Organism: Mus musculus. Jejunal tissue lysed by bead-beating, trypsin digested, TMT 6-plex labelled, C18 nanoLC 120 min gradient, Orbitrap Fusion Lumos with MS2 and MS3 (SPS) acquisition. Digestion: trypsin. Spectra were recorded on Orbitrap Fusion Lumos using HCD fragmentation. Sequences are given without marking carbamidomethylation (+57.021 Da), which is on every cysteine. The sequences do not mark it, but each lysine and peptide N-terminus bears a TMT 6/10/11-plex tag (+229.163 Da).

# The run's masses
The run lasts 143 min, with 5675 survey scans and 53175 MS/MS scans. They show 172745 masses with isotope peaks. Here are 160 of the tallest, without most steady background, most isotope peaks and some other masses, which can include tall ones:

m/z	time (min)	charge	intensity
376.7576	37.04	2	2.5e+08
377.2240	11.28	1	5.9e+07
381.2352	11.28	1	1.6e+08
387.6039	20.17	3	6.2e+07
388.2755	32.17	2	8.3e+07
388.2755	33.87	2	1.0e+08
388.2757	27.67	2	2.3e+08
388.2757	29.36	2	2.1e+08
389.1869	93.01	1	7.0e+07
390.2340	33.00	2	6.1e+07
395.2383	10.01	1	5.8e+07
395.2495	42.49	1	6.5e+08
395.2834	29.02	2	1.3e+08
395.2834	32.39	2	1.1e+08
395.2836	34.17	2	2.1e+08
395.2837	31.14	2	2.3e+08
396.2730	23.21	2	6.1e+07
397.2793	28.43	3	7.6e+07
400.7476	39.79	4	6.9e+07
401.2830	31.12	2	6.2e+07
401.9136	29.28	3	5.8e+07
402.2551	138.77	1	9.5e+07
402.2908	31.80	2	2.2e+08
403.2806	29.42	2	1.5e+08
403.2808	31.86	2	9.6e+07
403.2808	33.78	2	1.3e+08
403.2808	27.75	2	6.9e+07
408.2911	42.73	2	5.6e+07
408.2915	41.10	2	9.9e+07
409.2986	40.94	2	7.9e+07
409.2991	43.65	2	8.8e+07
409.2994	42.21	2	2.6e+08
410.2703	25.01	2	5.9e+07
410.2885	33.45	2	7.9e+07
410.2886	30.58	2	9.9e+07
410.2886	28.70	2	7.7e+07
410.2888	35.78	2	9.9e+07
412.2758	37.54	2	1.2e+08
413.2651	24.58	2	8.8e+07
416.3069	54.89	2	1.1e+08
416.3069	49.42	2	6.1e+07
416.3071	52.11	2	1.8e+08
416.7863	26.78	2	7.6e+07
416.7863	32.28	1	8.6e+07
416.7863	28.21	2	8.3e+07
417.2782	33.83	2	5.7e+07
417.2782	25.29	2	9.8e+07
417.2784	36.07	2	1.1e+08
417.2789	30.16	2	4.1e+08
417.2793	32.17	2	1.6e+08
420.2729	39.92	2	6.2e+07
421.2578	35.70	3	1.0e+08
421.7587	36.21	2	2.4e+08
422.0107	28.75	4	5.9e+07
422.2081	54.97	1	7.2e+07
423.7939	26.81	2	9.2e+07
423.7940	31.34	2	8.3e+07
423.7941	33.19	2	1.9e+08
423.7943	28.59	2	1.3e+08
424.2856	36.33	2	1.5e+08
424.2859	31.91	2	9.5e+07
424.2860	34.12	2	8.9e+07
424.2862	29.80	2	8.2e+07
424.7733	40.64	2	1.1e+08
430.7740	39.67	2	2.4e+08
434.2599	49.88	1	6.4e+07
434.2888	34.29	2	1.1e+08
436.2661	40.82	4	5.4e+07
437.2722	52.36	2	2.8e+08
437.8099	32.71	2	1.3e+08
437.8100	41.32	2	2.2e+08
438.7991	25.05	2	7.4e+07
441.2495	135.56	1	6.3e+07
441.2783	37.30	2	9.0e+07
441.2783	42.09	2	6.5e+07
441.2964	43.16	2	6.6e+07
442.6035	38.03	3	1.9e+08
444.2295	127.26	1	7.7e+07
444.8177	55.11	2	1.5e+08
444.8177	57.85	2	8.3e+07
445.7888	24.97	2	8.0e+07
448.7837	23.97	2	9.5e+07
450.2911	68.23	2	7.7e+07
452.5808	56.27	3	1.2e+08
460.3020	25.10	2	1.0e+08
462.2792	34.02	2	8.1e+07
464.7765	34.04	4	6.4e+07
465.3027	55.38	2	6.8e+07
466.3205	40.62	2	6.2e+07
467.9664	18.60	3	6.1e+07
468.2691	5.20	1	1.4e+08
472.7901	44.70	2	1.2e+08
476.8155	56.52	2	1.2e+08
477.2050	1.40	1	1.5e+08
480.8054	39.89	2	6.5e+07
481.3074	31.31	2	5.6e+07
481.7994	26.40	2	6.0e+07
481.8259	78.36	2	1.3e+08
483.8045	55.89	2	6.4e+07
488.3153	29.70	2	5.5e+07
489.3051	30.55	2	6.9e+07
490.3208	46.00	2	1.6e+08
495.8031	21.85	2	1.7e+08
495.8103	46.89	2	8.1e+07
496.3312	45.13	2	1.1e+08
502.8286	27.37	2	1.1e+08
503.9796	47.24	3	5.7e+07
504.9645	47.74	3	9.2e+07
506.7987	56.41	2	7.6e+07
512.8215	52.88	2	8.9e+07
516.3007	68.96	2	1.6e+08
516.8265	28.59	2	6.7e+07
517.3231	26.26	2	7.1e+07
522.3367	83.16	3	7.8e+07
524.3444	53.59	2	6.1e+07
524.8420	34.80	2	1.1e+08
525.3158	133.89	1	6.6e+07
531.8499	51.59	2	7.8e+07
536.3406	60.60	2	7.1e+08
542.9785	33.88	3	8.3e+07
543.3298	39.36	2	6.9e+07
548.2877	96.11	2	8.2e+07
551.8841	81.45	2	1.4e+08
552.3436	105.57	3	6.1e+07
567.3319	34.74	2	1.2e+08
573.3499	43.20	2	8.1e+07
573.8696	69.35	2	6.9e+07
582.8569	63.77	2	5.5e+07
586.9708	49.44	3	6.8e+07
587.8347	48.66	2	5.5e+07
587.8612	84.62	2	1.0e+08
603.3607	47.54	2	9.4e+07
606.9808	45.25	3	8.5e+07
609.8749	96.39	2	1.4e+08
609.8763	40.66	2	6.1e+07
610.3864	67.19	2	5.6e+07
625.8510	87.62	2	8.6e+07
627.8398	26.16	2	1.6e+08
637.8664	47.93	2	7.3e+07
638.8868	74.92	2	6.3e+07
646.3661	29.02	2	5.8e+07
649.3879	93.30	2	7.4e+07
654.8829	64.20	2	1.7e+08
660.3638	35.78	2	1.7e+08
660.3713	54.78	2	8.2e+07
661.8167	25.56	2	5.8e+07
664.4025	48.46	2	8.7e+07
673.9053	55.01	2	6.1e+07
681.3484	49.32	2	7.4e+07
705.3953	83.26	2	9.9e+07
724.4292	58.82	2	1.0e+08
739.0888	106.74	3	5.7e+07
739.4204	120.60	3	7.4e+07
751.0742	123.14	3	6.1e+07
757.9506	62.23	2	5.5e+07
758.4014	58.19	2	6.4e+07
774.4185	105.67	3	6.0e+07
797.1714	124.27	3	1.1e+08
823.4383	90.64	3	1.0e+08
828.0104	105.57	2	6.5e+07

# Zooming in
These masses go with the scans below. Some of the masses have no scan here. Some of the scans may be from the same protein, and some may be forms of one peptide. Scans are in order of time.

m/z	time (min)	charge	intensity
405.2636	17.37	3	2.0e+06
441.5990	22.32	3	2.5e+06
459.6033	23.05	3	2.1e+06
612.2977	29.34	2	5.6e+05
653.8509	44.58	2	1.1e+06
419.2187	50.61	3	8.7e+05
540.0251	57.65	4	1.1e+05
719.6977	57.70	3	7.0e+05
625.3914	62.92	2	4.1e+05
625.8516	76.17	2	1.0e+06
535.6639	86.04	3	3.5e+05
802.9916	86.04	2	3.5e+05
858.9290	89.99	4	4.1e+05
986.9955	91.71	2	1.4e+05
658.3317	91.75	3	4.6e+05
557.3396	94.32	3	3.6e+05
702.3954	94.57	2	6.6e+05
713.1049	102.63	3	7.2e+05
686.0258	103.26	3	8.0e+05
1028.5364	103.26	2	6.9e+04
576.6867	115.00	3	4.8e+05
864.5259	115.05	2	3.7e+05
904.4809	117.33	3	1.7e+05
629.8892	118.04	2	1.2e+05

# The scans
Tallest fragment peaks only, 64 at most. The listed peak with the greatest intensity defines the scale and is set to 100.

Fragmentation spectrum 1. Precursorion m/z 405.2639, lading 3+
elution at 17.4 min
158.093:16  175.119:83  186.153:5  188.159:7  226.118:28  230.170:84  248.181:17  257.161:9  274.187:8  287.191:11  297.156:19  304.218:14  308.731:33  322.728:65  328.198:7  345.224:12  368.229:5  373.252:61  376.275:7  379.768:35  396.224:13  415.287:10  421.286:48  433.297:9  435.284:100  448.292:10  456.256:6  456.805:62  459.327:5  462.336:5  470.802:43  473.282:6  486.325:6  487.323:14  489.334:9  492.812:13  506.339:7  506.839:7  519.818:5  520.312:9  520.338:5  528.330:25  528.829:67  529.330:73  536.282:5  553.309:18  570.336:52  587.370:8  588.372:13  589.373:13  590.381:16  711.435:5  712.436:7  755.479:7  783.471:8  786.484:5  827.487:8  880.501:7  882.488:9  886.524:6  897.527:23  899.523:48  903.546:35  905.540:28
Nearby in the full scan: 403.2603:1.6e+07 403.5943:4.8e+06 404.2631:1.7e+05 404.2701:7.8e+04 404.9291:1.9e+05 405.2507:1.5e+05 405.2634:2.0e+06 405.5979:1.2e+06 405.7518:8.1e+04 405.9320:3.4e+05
Top candidate: GKPQAVR - 0.99
Protein: Calcium-activated chloride channel regulator 1 (Clca1, Q9D7Z6)
Labelled peaks: 158.093 y1-NH3 | 175.119 y1 | 230.170 intact tag | 257.161 y2-NH3 | 274.187 y2 | 287.191 b1 | 297.156 int PQA | 322.728 b2++ | 328.198 y3-NH3 | 345.224 y3 | 396.224 int PQAV | 435.284 b4++ | 456.256 y4-NH3 | 470.802 b5++ | 473.282 y4 | 520.338 b6++ | 553.309 y5-NH3 | 570.336 y5

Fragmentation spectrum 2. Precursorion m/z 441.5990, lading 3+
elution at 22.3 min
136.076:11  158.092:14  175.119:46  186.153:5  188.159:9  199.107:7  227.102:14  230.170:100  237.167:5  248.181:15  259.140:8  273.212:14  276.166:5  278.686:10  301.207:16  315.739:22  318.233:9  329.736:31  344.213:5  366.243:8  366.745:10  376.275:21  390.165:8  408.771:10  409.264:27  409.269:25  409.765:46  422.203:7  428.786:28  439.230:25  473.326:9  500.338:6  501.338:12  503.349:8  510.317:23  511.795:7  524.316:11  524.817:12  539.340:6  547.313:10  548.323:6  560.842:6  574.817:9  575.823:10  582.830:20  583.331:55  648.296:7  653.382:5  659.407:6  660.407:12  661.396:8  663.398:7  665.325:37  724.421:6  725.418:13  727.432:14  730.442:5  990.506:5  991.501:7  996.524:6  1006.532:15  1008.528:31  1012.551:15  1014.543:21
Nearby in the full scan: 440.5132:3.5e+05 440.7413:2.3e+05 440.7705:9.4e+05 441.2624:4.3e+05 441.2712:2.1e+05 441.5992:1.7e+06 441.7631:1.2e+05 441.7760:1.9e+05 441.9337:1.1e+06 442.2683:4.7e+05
Top candidate: AKPEYTR - 0.98
Protein: Calcium-activated chloride channel regulator 1 (Clca1, Q9D7Z6)
Labelled peaks: 136.076 Y immonium | 158.092 y1-NH3 | 175.119 y1 | 230.170 intact tag | 259.140 y2-NH3 | 273.212 a1 | 276.166 y2 | 301.207 b1 | 329.736 b2++ | 390.165 int PEY | 422.203 y3-NH3 | 439.230 y3 | 511.795 y6++ | 524.316 b5++ | 524.817 b5++ isotope | 648.296 y5-NH3 | 665.325 y5

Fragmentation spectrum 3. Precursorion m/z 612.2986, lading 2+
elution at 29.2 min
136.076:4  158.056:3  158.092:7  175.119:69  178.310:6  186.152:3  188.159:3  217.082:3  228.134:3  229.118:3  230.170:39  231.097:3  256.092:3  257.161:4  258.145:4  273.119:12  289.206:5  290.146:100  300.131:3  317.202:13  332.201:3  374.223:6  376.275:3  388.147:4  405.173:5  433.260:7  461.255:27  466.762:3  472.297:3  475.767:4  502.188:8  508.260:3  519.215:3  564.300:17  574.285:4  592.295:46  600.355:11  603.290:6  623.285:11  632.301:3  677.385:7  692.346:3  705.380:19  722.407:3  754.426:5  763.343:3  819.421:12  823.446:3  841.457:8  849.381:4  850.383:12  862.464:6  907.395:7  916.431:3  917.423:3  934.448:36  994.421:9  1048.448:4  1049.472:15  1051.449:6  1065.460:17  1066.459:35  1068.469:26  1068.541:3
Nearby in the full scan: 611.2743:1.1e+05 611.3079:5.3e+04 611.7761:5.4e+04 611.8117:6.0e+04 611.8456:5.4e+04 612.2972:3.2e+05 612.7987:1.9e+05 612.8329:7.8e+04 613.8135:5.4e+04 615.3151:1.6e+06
Top candidate: SGSMLNDDR - 0.99
Protein: Calcium-activated chloride channel regulator 1 (Clca1, Q9D7Z6)
Labelled peaks: 158.092 y1-NH3 | 175.119 y1 | 228.134 int LN | 230.170 intact tag | 273.119 y2-NH3 | 289.206 a1 | 290.146 y2 | 317.202 b1 | 374.223 b2 | 388.147 y3-NH3 | 405.173 y3 | 433.260 a3 | 461.255 b3 | 502.188 y4-NH3 | 519.215 y4 | 564.300 a4 | 574.285 b4-H2O | 592.295 b4 | 603.290 precursor-H2O++ | 632.301 y5 | 677.385 a5 | 705.380 b5 | 763.343 y6 | 819.421 b6 | 907.395 y8 | 916.431 b7-H2O | 917.423 b7-NH3 | 934.448 b7 | 1049.472 b8

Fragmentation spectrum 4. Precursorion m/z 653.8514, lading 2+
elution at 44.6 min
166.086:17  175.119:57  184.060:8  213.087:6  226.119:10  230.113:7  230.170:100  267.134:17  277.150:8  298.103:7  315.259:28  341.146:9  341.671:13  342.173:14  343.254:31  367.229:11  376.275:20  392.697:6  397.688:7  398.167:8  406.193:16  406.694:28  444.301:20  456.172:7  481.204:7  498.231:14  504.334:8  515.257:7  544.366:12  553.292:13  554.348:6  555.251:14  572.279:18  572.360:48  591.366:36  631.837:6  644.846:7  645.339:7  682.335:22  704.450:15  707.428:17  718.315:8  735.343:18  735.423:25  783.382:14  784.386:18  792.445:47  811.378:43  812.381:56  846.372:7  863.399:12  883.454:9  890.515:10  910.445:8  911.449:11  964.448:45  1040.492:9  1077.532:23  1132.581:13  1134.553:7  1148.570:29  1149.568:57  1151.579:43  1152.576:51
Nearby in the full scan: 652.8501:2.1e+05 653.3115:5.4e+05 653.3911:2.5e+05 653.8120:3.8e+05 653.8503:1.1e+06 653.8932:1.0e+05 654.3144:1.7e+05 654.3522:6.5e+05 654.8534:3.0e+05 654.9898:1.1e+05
Top candidate: LTQYGPQDR - 0.99
Protein: Calcium-activated chloride channel regulator 1 (Clca1, Q9D7Z6)
Labelled peaks: 175.119 y1 | 230.170 intact tag | 315.259 a1 | 341.146 int PQD | 343.254 b1 | 398.167 int GPQD | 444.301 b2 | 498.231 y4-NH3 | 515.257 y4 | 544.366 a3 | 554.348 b3-H2O | 555.251 y5-NH3 | 572.279 y5 | 572.360 b3 | 644.846 precursor-H2O++ | 645.339 precursor-NH3++ | 707.428 a4 | 718.315 y6-NH3 | 735.343 y6 | 735.423 b4 | 792.445 b5 | 846.372 y7-NH3 | 863.399 y7 | 964.448 y8 | 1132.581 b8

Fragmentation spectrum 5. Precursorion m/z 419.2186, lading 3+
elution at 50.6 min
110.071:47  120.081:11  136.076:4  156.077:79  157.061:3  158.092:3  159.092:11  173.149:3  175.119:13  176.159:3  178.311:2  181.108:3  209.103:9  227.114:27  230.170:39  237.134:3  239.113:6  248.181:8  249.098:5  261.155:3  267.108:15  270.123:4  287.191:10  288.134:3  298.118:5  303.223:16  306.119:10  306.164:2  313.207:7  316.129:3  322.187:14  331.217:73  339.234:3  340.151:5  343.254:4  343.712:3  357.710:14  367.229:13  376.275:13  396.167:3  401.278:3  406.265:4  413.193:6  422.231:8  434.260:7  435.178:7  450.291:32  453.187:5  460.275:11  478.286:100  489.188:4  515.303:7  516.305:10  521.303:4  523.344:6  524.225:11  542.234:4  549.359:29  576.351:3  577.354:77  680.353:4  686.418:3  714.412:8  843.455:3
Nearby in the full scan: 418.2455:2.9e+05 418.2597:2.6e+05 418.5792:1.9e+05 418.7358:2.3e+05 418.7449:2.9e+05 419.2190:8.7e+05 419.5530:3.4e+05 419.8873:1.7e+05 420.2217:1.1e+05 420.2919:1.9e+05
Top candidate: TFVHEWAH - 0.99
Protein: Calcium-activated chloride channel regulator 1 (Clca1, Q9D7Z6)
Labelled peaks: 110.071 H immonium | 120.081 F immonium | 156.077 y1 | 159.092 W immonium | 209.103 y2-H2O | 227.114 y2 | 230.170 intact tag | 237.134 int VH | 239.113 int HE-CO | 249.098 int HE-H2O | 267.108 int HE | 288.134 int EW-CO | 298.118 int EW-H2O | 303.223 a1 | 316.129 int EW | 331.217 b1 | 340.151 y5++ | 357.710 b4++ | 413.193 y3 | 422.231 b5++ | 435.178 int HEW-H2O | 450.291 a2 | 453.187 int HEW | 460.275 b2-H2O | 478.286 b2 | 524.225 y4-H2O | 542.234 y4 | 549.359 a3 | 577.354 b3 | 686.418 a4 | 714.412 b4 | 843.455 b5

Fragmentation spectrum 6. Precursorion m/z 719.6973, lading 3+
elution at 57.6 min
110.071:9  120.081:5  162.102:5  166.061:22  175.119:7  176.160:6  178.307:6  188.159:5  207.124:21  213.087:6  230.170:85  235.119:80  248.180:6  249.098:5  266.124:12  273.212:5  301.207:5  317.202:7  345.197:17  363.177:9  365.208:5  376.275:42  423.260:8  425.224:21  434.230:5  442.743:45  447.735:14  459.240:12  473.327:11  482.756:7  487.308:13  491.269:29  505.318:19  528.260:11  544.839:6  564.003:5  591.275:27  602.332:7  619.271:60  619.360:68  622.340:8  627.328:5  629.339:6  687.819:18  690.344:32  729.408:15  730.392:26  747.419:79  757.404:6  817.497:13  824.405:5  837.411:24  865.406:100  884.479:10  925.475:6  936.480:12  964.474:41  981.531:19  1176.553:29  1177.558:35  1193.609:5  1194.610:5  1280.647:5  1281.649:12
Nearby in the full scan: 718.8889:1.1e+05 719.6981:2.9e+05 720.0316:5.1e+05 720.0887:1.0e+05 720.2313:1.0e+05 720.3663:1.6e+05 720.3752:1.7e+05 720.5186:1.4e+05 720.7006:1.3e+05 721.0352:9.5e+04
Top candidate: DNCVFVPDPHQNEK - 0.99
Protein: Calcium-activated chloride channel regulator 1 (Clca1, Q9D7Z6)
Labelled peaks: 110.071 H immonium | 120.081 F immonium | 207.124 int PH-CO | 213.087 int PD | 230.170 intact tag | 235.119 int PH | 266.124 int HQ | 317.202 a1 | 345.197 b1 | 363.177 int PHQ | 365.208 y4-H2O++ | 376.275 y1 | 434.230 y5-NH3++ | 442.743 y5++ | 459.240 b2 | 482.756 y6-NH3++ | 487.308 y2-H2O | 491.269 y6++ | 505.318 y2 | 591.275 a3 | 602.332 y3-NH3 | 619.271 b3 | 619.360 y3 | 729.408 y4-H2O | 730.392 y4-NH3 | 747.419 y4 | 837.411 a5 | 865.406 b5 | 884.479 y5 | 936.480 a6 | 964.474 b6 | 981.531 y6 | 1176.553 b8 | 1177.558 b8 isotope | 1193.609 y8 | 1194.610 y8 isotope

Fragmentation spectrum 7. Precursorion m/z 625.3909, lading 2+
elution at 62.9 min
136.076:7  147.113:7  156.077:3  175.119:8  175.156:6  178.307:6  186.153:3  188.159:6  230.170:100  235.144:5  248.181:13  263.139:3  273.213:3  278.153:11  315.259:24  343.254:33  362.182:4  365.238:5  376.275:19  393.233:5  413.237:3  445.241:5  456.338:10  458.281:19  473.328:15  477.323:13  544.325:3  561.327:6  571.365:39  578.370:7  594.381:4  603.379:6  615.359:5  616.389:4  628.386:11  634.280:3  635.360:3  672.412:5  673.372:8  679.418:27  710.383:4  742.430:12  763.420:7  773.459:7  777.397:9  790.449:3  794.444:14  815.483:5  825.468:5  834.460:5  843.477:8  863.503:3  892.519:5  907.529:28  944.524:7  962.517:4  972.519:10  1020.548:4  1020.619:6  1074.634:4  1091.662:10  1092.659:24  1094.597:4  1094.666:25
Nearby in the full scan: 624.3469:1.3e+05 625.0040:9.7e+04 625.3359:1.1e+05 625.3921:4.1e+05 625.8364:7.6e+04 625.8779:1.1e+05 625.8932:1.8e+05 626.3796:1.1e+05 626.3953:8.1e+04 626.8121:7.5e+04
Top candidate: ILDTTTK - 0.99
Protein: Calcium-activated chloride channel regulator 1 (Clca1, Q9D7Z6)
Labelled peaks: 230.170 intact tag | 315.259 a1 | 343.254 b1 | 376.275 y1 | 456.338 b2 | 477.323 y2 | 571.365 b3 | 578.370 y3 | 616.389 precursor-H2O++ | 672.412 b4 | 679.418 y4 | 773.459 b5 | 794.444 y5 | 907.529 y6

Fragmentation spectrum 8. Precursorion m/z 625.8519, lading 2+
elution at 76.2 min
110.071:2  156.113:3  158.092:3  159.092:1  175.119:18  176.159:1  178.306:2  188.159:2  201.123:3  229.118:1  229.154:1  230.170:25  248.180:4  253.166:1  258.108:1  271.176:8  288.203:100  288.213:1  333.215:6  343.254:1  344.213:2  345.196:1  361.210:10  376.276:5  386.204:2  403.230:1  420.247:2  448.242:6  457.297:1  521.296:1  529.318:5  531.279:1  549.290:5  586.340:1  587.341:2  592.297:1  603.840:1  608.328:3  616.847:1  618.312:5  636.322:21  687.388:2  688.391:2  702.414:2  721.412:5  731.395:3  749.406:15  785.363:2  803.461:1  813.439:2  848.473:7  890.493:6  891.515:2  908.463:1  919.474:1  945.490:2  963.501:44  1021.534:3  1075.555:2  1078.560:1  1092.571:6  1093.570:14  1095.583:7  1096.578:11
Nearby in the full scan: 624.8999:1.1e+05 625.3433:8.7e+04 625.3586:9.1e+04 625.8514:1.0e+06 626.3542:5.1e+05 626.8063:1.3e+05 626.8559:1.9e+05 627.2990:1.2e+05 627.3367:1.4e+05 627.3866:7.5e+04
Top candidate: MSTSIVDLR - 0.99
Protein: Calcium-activated chloride channel regulator 1 (Clca1, Q9D7Z6)
Labelled peaks: 158.092 y1-NH3 | 175.119 y1 | 201.123 int SI | 229.118 int DL | 230.170 intact tag | 271.176 y2-NH3 | 288.203 y2 | 333.215 a1 | 361.210 b1 | 386.204 y3-NH3 | 403.230 y3 | 420.247 a2 | 448.242 b2 | 521.296 a3 | 531.279 b3-H2O | 549.290 b3 | 608.328 a4 | 616.847 precursor-H2O++ | 618.312 b4-H2O | 636.322 b4 | 702.414 y6 | 721.412 a5 | 731.395 b5-H2O | 749.406 b5 | 803.461 y7 | 848.473 b6 | 890.493 y8 | 945.490 b7-H2O | 963.501 b7

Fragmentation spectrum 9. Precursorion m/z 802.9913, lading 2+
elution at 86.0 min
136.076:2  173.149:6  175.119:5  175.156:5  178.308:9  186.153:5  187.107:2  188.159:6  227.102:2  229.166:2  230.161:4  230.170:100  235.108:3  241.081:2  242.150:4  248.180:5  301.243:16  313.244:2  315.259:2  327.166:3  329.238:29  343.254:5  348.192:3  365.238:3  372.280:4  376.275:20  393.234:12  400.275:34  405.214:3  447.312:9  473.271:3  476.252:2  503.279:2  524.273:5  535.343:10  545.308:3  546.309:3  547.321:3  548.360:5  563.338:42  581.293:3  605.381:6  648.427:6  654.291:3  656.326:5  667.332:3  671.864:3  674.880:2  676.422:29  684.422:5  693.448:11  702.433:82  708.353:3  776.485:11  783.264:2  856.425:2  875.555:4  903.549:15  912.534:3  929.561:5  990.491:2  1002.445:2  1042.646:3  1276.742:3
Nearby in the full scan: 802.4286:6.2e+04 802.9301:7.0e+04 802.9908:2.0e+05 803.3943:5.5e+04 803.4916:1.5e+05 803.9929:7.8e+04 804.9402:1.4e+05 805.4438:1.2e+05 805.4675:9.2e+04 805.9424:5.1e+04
Top candidate: VAYLQVPGTAK - 0.99
Protein: Calcium-activated chloride channel regulator 1 (Clca1, Q9D7Z6)
Labelled peaks: 136.076 Y immonium | 230.170 intact tag | 235.108 int AY | 242.150 int LQ | 301.243 a1 | 327.166 int PGTA | 329.238 b1 | 348.192 int AYL | 372.280 a2 | 376.275 y1 | 400.275 b2 | 405.214 int YLQ | 447.312 y2 | 476.252 int AYLQ | 535.343 a3 | 548.360 y3 | 563.338 b3 | 605.381 y4 | 648.427 a4 | 676.422 b4 | 684.422 y5-H2O | 702.433 y5 | 875.555 a6 | 903.549 b6 | 912.534 y7-NH3 | 929.561 y7 | 1042.646 y8 | 1276.742 y10

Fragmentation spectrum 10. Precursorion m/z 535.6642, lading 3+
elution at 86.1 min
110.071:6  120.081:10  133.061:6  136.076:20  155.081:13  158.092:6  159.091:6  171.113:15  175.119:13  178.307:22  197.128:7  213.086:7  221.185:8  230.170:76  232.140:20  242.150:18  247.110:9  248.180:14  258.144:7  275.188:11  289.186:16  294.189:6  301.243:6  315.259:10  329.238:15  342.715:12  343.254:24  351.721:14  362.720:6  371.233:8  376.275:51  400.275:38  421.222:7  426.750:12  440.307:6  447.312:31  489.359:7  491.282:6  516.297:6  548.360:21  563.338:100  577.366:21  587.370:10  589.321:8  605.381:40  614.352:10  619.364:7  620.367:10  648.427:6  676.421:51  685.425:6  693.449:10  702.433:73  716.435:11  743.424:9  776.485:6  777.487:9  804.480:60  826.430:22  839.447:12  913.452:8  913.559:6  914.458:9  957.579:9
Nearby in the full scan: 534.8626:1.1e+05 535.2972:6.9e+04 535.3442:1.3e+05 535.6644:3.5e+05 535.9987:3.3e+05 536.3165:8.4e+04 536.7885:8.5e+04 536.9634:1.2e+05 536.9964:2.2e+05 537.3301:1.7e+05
The same neutral mass as scan 9, at another charge and at about the same time. Shared peaks include that scan's b2, b3, b4, y1, y2, y3, y4 and y5.
Top candidate: VAYLQVPGTAK - 0.99
Protein: Calcium-activated chloride channel regulator 1 (Clca1, Q9D7Z6)
Labelled peaks: 136.076 Y immonium | 155.081 int PG | 197.128 int VP | 230.170 intact tag | 242.150 int LQ | 294.189 y4-H2O++ | 301.243 a1 | 329.238 b1 | 342.715 y5-H2O++ | 351.721 y5++ | 376.275 y1 | 400.275 b2 | 447.312 y2 | 548.360 y3 | 563.338 b3 | 587.370 y4-H2O | 605.381 y4 | 648.427 a4 | 676.421 b4 | 702.433 y5 | 776.485 a5 | 804.480 b5

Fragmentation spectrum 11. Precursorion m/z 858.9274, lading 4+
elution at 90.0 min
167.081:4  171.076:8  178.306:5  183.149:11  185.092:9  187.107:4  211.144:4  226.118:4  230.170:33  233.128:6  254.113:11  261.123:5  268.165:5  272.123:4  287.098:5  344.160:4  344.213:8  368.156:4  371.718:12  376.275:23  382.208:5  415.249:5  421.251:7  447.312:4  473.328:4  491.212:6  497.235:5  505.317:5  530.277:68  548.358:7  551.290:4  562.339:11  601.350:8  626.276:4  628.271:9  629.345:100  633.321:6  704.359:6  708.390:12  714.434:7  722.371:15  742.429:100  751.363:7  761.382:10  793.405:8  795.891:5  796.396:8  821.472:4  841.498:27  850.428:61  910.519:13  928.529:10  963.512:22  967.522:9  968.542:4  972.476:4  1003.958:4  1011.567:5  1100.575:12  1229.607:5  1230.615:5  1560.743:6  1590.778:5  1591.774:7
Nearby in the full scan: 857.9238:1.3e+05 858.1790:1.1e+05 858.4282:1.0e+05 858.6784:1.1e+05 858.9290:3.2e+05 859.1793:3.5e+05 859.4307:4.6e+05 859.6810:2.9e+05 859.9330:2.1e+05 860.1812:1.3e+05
Top candidate: NADVLVSTTSPLGNDEPYTEHIGACGEK - 0.99
Protein: Calcium-activated chloride channel regulator 1 (Clca1, Q9D7Z6)
Labelled peaks: 167.081 int SP-H2O | 183.149 int PL-CO | 185.092 int SP | 187.107 int VS | 211.144 int PL | 230.170 intact tag | 233.128 int PY-CO | 261.123 int PY | 268.165 int PLG | 287.098 int GND | 344.213 b1 | 368.156 int TEH | 376.275 y1 | 382.208 int PLGN | 415.249 b2 | 491.212 int EPYT | 497.235 int PLGND | 505.317 y2 | 530.277 b3 | 562.339 y3 | 601.350 a4 | 626.276 int PLGNDE | 628.271 int PYTEH | 629.345 b4 | 704.359 y4-H2O | 714.434 a5 | 722.371 y4 | 742.429 b5 | 793.405 y5 | 795.891 y12++ | 796.396 y12++ isotope | 841.498 b6 | 850.428 y6 | 910.519 b7-H2O | 928.529 b7 | 963.512 y7 | 1011.567 b8-H2O | 1100.575 y8 | 1229.607 y9 | 1230.615 y9 isotope | 1590.778 y12 | 1591.774 y12 isotope

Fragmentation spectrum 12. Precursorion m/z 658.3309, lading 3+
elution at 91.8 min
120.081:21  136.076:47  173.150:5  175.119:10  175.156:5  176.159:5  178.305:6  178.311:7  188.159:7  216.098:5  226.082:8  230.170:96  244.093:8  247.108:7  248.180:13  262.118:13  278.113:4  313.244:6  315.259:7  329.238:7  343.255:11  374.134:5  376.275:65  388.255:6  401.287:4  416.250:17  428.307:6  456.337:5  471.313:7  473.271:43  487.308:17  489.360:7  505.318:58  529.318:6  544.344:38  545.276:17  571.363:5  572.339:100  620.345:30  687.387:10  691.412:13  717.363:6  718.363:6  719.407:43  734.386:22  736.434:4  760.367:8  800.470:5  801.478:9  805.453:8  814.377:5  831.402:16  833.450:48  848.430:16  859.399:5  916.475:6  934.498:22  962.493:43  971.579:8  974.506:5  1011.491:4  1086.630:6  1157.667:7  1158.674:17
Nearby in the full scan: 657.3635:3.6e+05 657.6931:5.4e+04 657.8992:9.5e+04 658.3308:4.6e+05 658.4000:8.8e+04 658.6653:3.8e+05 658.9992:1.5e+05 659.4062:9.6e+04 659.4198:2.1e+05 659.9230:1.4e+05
Top candidate: WGVFNEYNNDEK - 0.99
Protein: Calcium-activated chloride channel regulator 1 (Clca1, Q9D7Z6)
Labelled peaks: 120.081 F immonium | 136.076 Y immonium | 216.098 int NE-CO | 226.082 int NE-H2O | 230.170 intact tag | 244.093 int NE | 262.118 int FN | 278.113 int YN | 376.275 y1 | 388.255 a1 | 416.250 b1 | 473.271 b2 | 487.308 y2-H2O | 505.318 y2 | 544.344 a3 | 572.339 b3 | 620.345 y3 | 691.412 a4 | 717.363 y4-NH3 | 719.407 b4 | 734.386 y4 | 805.453 a5 | 831.402 y5-NH3 | 833.450 b5 | 848.430 y5 | 934.498 a6 | 962.493 b6 | 1011.491 y6

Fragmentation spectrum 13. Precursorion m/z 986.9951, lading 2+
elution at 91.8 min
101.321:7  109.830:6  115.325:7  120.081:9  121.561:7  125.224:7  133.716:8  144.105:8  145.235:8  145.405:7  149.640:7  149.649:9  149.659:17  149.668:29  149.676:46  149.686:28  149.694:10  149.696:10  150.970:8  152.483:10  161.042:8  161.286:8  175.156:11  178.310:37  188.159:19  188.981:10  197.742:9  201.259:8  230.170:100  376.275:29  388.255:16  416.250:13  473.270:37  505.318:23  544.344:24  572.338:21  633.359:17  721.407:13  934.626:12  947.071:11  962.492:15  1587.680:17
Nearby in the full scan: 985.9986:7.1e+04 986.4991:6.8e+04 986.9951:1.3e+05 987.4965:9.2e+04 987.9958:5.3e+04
Same neutral mass as scan 12, at another charge and at about the same time. Shared peaks include scan 12's b1, b2, b3, b6, y1 and y2.
Top candidate: WGVFNEYNNDEK - 0.99
Protein: Calcium-activated chloride channel regulator 1 (Clca1, Q9D7Z6)
Labelled peaks: 120.081 F immonium | 230.170 intact tag | 376.275 y1 | 388.255 a1 | 416.250 b1 | 473.270 b2 | 505.318 y2 | 544.344 a3 | 572.338 b3 | 962.492 b6

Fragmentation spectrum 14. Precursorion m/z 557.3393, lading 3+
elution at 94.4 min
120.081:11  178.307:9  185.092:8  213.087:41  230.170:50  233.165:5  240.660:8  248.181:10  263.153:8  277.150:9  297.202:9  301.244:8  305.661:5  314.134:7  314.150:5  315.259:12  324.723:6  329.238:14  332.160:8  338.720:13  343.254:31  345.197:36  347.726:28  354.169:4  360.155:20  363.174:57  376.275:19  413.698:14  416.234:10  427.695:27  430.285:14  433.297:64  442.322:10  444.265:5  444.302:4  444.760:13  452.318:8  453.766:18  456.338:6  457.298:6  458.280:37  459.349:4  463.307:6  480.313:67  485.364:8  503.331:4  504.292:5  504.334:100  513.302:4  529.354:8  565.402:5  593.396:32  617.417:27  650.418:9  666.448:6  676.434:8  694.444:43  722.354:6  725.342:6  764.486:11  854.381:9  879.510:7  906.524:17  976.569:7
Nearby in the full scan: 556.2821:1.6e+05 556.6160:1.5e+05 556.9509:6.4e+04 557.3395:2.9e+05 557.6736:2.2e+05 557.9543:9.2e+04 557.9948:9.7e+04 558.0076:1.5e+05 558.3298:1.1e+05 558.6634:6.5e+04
Top candidate: IHLTPDFLAGK - 0.99
Protein: Calcium-activated chloride channel regulator 1 (Clca1, Q9D7Z6)
Labelled peaks: 120.081 F immonium | 185.092 int PD-CO | 213.087 int PD | 230.170 intact tag | 240.660 b2++ | 297.202 b3++ | 314.134 int TPD | 315.259 a1 | 338.720 b4-H2O++ | 343.254 b1 | 347.726 b4++ | 360.155 int PDF | 376.275 y1 | 433.297 y2 | 444.760 b6-H2O++ | 452.318 a2 | 453.766 b6++ | 480.313 b2 | 504.334 y3 | 565.402 a3 | 593.396 b3 | 617.417 y4 | 666.448 a4 | 676.434 b4-H2O | 694.444 b4 | 764.486 y5 | 879.510 y6 | 906.524 b6 | 976.569 y7

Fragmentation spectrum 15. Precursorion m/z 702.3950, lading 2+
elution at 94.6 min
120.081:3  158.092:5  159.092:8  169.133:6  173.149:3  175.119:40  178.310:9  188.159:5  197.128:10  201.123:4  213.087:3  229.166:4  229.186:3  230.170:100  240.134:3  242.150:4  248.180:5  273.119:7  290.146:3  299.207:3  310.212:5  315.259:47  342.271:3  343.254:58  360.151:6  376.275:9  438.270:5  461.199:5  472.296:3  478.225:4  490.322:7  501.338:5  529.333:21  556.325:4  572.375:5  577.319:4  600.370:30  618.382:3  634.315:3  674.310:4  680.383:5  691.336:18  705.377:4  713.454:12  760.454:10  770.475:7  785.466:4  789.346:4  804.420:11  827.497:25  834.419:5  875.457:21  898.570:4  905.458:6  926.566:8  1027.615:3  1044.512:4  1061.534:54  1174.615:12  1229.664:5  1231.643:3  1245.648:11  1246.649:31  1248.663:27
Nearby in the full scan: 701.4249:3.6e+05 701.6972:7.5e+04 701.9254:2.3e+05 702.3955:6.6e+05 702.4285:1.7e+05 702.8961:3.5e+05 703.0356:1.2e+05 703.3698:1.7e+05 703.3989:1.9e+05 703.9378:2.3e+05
Top candidate: IWALGGVTSDR - 0.99
Protein: Calcium-activated chloride channel regulator 1 (Clca1, Q9D7Z6)
Labelled peaks: 158.092 y1-NH3 | 159.092 W immonium | 175.119 y1 | 201.123 int VT | 230.170 intact tag | 242.150 int ALG | 273.119 y2-NH3 | 290.146 y2 | 315.259 a1 | 343.254 b1 | 360.151 y3-NH3 | 461.199 y4-NH3 | 478.225 y4 | 501.338 a2 | 529.333 b2 | 572.375 a3 | 600.370 b3 | 634.315 y6 | 674.310 y7-NH3 | 691.336 y7 | 713.454 b4 | 770.475 b5 | 804.420 y8 | 827.497 b6 | 875.457 y9 | 898.570 a7 | 926.566 b7 | 1027.615 b8 | 1044.512 y10-NH3 | 1061.534 y10 | 1229.664 b10

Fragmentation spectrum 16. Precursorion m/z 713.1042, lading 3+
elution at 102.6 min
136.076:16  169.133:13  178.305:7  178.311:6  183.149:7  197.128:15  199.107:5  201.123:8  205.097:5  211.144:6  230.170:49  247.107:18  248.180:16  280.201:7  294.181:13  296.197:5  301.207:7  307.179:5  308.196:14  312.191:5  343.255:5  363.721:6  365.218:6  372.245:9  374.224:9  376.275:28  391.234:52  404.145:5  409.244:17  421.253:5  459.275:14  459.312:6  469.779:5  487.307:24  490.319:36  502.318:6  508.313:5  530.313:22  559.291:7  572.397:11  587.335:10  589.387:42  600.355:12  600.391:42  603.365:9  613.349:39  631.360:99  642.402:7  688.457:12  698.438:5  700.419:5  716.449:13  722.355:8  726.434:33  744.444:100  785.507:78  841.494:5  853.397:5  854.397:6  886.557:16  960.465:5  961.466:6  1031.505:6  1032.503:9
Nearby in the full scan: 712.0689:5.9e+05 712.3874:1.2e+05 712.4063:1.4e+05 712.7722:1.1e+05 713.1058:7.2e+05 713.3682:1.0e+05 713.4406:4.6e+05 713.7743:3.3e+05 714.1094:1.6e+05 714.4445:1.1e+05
Top candidate: AASATLPPITVTPVVNK - 0.99
Protein: Calcium-activated chloride channel regulator 1 (Clca1, Q9D7Z6)
Labelled peaks: 169.133 int PV-CO | 183.149 int LP-CO | 197.128 int PV | 199.107 int TP | 201.123 int TV | 211.144 int LP | 230.170 intact tag | 294.181 int TLP-H2O | 296.197 int PVV | 301.207 b1 | 308.196 int LPP | 312.191 int TLP | 372.245 b2 | 376.275 y1 | 409.244 int TLPP | 459.275 b3 | 490.319 y2 | 502.318 a4 | 508.313 int PPITV | 530.313 b4 | 589.387 y3 | 603.365 a5 | 613.349 b5-H2O | 631.360 b5 | 688.457 y4 | 716.449 a6 | 726.434 b6-H2O | 744.444 b6 | 785.507 y5 | 841.494 b7 | 886.557 y6

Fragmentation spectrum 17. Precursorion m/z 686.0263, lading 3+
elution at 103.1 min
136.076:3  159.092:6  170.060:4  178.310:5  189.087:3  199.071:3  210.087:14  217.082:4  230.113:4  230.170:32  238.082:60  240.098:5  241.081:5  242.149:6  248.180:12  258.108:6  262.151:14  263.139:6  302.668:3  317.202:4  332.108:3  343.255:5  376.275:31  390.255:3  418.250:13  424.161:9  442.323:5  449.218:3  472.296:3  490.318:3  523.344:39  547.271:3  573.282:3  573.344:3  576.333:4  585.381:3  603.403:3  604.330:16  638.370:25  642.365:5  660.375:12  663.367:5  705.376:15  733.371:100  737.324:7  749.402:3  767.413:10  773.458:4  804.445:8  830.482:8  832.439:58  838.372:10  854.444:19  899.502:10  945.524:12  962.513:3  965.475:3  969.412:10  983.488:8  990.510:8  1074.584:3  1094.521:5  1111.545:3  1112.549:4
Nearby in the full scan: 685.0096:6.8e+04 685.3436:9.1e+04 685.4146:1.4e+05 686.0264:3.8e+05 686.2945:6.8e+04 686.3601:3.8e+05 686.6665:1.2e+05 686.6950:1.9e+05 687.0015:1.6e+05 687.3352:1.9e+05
Top candidate: STWEVIQESEDFK - 0.99
Protein: Calcium-activated chloride channel regulator 1 (Clca1, Q9D7Z6)
Labelled peaks: 159.092 W immonium | 189.087 int ES-CO | 199.071 int ES-H2O | 217.082 int ES | 230.113 int QE-CO | 230.170 intact tag | 240.098 int QE-H2O | 242.149 int IQ | 258.108 int QE | 317.202 b1 | 332.108 int SED | 376.275 y1 | 390.255 a2 | 418.250 b2 | 523.344 y2 | 547.271 y7-H2O++ | 576.333 a3 | 604.330 b3 | 638.370 y3 | 705.376 a4 | 733.371 b4 | 749.402 y4-H2O | 767.413 y4 | 804.445 a5 | 832.439 b5 | 854.444 y5 | 945.524 b6 | 965.475 y6-H2O | 983.488 y6 | 1094.521 y7-NH3 | 1111.545 y7 | 1112.549 y7 isotope

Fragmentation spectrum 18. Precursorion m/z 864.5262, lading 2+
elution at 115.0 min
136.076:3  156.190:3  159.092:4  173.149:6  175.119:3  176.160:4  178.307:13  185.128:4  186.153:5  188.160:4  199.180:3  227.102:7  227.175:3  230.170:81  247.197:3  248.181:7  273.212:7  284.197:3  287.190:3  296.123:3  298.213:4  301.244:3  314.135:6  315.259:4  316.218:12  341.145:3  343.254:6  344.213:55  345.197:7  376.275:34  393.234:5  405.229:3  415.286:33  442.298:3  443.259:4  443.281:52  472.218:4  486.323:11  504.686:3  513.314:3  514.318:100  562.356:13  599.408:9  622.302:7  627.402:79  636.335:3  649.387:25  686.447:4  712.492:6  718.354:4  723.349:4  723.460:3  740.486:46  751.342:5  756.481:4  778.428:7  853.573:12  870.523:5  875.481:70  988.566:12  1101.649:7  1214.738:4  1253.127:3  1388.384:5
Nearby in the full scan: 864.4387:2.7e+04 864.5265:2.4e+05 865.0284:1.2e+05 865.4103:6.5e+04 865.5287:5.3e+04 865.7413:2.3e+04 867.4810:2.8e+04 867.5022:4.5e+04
Top candidate: NVAILIPESWK - 0.99
Protein: Calcium-activated chloride channel regulator 1 (Clca1, Q9D7Z6)
Labelled peaks: 159.092 W immonium | 185.128 int AI | 199.180 int IL-CO | 227.102 int PE | 227.175 int IL | 230.170 intact tag | 284.197 int VAI | 296.123 int PES-H2O | 298.213 int AIL | 314.135 int PES | 316.218 a1 | 344.213 b1 | 376.275 y1 | 415.286 a2 | 443.281 b2 | 486.323 a3 | 514.318 b3 | 562.356 y2 | 599.408 a4 | 627.402 b4 | 649.387 y3 | 712.492 a5 | 723.460 b5-NH3 | 740.486 b5 | 778.428 y4 | 853.573 b6 | 875.481 y5 | 988.566 y6 | 1101.649 y7 | 1214.738 y8

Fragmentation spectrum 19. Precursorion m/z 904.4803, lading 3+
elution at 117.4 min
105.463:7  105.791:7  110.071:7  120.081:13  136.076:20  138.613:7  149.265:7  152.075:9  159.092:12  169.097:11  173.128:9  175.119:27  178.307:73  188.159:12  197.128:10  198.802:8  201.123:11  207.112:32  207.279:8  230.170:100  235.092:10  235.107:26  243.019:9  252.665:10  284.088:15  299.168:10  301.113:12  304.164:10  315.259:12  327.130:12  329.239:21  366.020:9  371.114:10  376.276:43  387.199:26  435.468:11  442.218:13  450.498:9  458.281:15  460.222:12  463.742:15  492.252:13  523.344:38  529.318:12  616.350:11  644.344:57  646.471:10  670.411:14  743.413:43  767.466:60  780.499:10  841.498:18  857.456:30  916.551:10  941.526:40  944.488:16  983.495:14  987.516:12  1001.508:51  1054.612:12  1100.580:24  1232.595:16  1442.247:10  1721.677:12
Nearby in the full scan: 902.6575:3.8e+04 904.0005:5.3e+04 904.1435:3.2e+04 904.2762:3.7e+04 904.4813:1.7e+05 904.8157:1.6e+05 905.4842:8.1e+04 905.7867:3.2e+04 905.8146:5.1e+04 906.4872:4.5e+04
Top candidate: VEGEVNSGVGQDGSLLSSPFFK - 0.99
Protein: Predicted gene, 58354 (Gm58354, A0AAQ4VMW9)
Labelled peaks: 120.081 F immonium | 230.170 intact tag | 301.113 int GQD | 329.239 b1 | 376.276 y1 | 458.281 b2 | 523.344 y2 | 616.350 a4 | 644.344 b4 | 670.411 y3 | 743.413 b5 | 767.466 y4 | 857.456 b6 | 941.526 y6 | 944.488 b7 | 983.495 b8-H2O | 1001.508 b8 | 1054.612 y7 | 1100.580 b9

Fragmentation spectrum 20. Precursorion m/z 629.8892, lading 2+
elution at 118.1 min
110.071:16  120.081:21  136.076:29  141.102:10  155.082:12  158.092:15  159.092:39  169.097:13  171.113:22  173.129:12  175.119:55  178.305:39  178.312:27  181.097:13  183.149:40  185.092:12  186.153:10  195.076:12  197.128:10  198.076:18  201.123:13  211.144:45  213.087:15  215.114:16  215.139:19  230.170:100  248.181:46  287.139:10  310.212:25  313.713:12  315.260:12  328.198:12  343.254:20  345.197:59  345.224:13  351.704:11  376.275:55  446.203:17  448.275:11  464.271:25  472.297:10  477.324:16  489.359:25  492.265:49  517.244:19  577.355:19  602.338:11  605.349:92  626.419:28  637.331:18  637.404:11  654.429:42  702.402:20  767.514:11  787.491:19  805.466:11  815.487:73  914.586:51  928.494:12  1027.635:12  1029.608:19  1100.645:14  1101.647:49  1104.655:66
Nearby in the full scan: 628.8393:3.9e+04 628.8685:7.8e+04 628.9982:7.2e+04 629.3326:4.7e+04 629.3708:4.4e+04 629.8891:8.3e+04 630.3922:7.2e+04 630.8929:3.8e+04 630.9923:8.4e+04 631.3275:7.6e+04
Top candidate: DFLPLVLGR - 0.99
Protein: Eosinophil peroxidase (Epx, P49290)
Labelled peaks: 120.081 F immonium | 158.092 y1-NH3 | 175.119 y1 | 215.114 y2-NH3 | 230.170 intact tag | 310.212 int PLV | 328.198 y3-NH3 | 345.197 b1 | 345.224 y3 | 464.271 a2 | 492.265 b2 | 577.355 a3 | 605.349 b3 | 637.404 y6-NH3 | 654.429 y6 | 702.402 b4 | 767.514 y7 | 787.491 a5 | 815.487 b5 | 914.586 y8 | 1027.635 b7

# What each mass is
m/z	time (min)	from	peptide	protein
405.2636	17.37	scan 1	GKPQAVR	Clca1
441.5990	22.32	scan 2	AKPEYTR	Clca1
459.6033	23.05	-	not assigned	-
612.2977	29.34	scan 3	SGSMLNDDR	Clca1
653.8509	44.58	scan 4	LTQYGPQDR	Clca1
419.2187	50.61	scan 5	TFVHEWAH	Clca1
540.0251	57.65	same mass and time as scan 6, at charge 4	DNCVFVPDPHQNEK	Clca1
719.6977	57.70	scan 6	DNCVFVPDPHQNEK	Clca1
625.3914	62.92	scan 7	ILDTTTK	Clca1
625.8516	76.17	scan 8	MSTSIVDLR	Clca1
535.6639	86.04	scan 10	VAYLQVPGTAK	Clca1
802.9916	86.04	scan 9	VAYLQVPGTAK	Clca1
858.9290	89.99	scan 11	NADVLVSTTSPLGNDEPYTEHIGACGEK	Clca1
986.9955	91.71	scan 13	WGVFNEYNNDEK	Clca1
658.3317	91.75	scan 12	WGVFNEYNNDEK	Clca1
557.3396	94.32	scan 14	IHLTPDFLAGK	Clca1
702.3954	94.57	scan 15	IWALGGVTSDR	Clca1
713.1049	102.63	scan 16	AASATLPPITVTPVVNK	Clca1
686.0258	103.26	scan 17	STWEVIQESEDFK	Clca1
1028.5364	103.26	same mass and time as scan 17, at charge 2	STWEVIQESEDFK	Clca1
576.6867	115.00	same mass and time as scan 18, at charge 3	NVAILIPESWK	Clca1
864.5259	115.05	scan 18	NVAILIPESWK	Clca1
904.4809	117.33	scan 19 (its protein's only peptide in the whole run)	VEGEVNSGVGQDGSLLSSPFFK	Predicted gene, 58354 (A0AAQ4VMW9) (rests on one peptide)
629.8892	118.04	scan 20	DFLPLVLGR	Epx

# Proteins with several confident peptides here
- Scans 1, 2, 3, 4, 5, 6, 7, 8, 9, 10, 11, 12, 13, 14, 15, 16, 17 and 18: 16 peptides of Calcium-activated chloride channel regulator 1 (Clca1, Q9D7Z6). These scans cover residues 76-93, 101-128, 132-142, 144-160, 163-174, 180-186, 222-235, 272-284, 315-323, 544-561, 584-600, 676-686 and 792-800 of its 913 residues.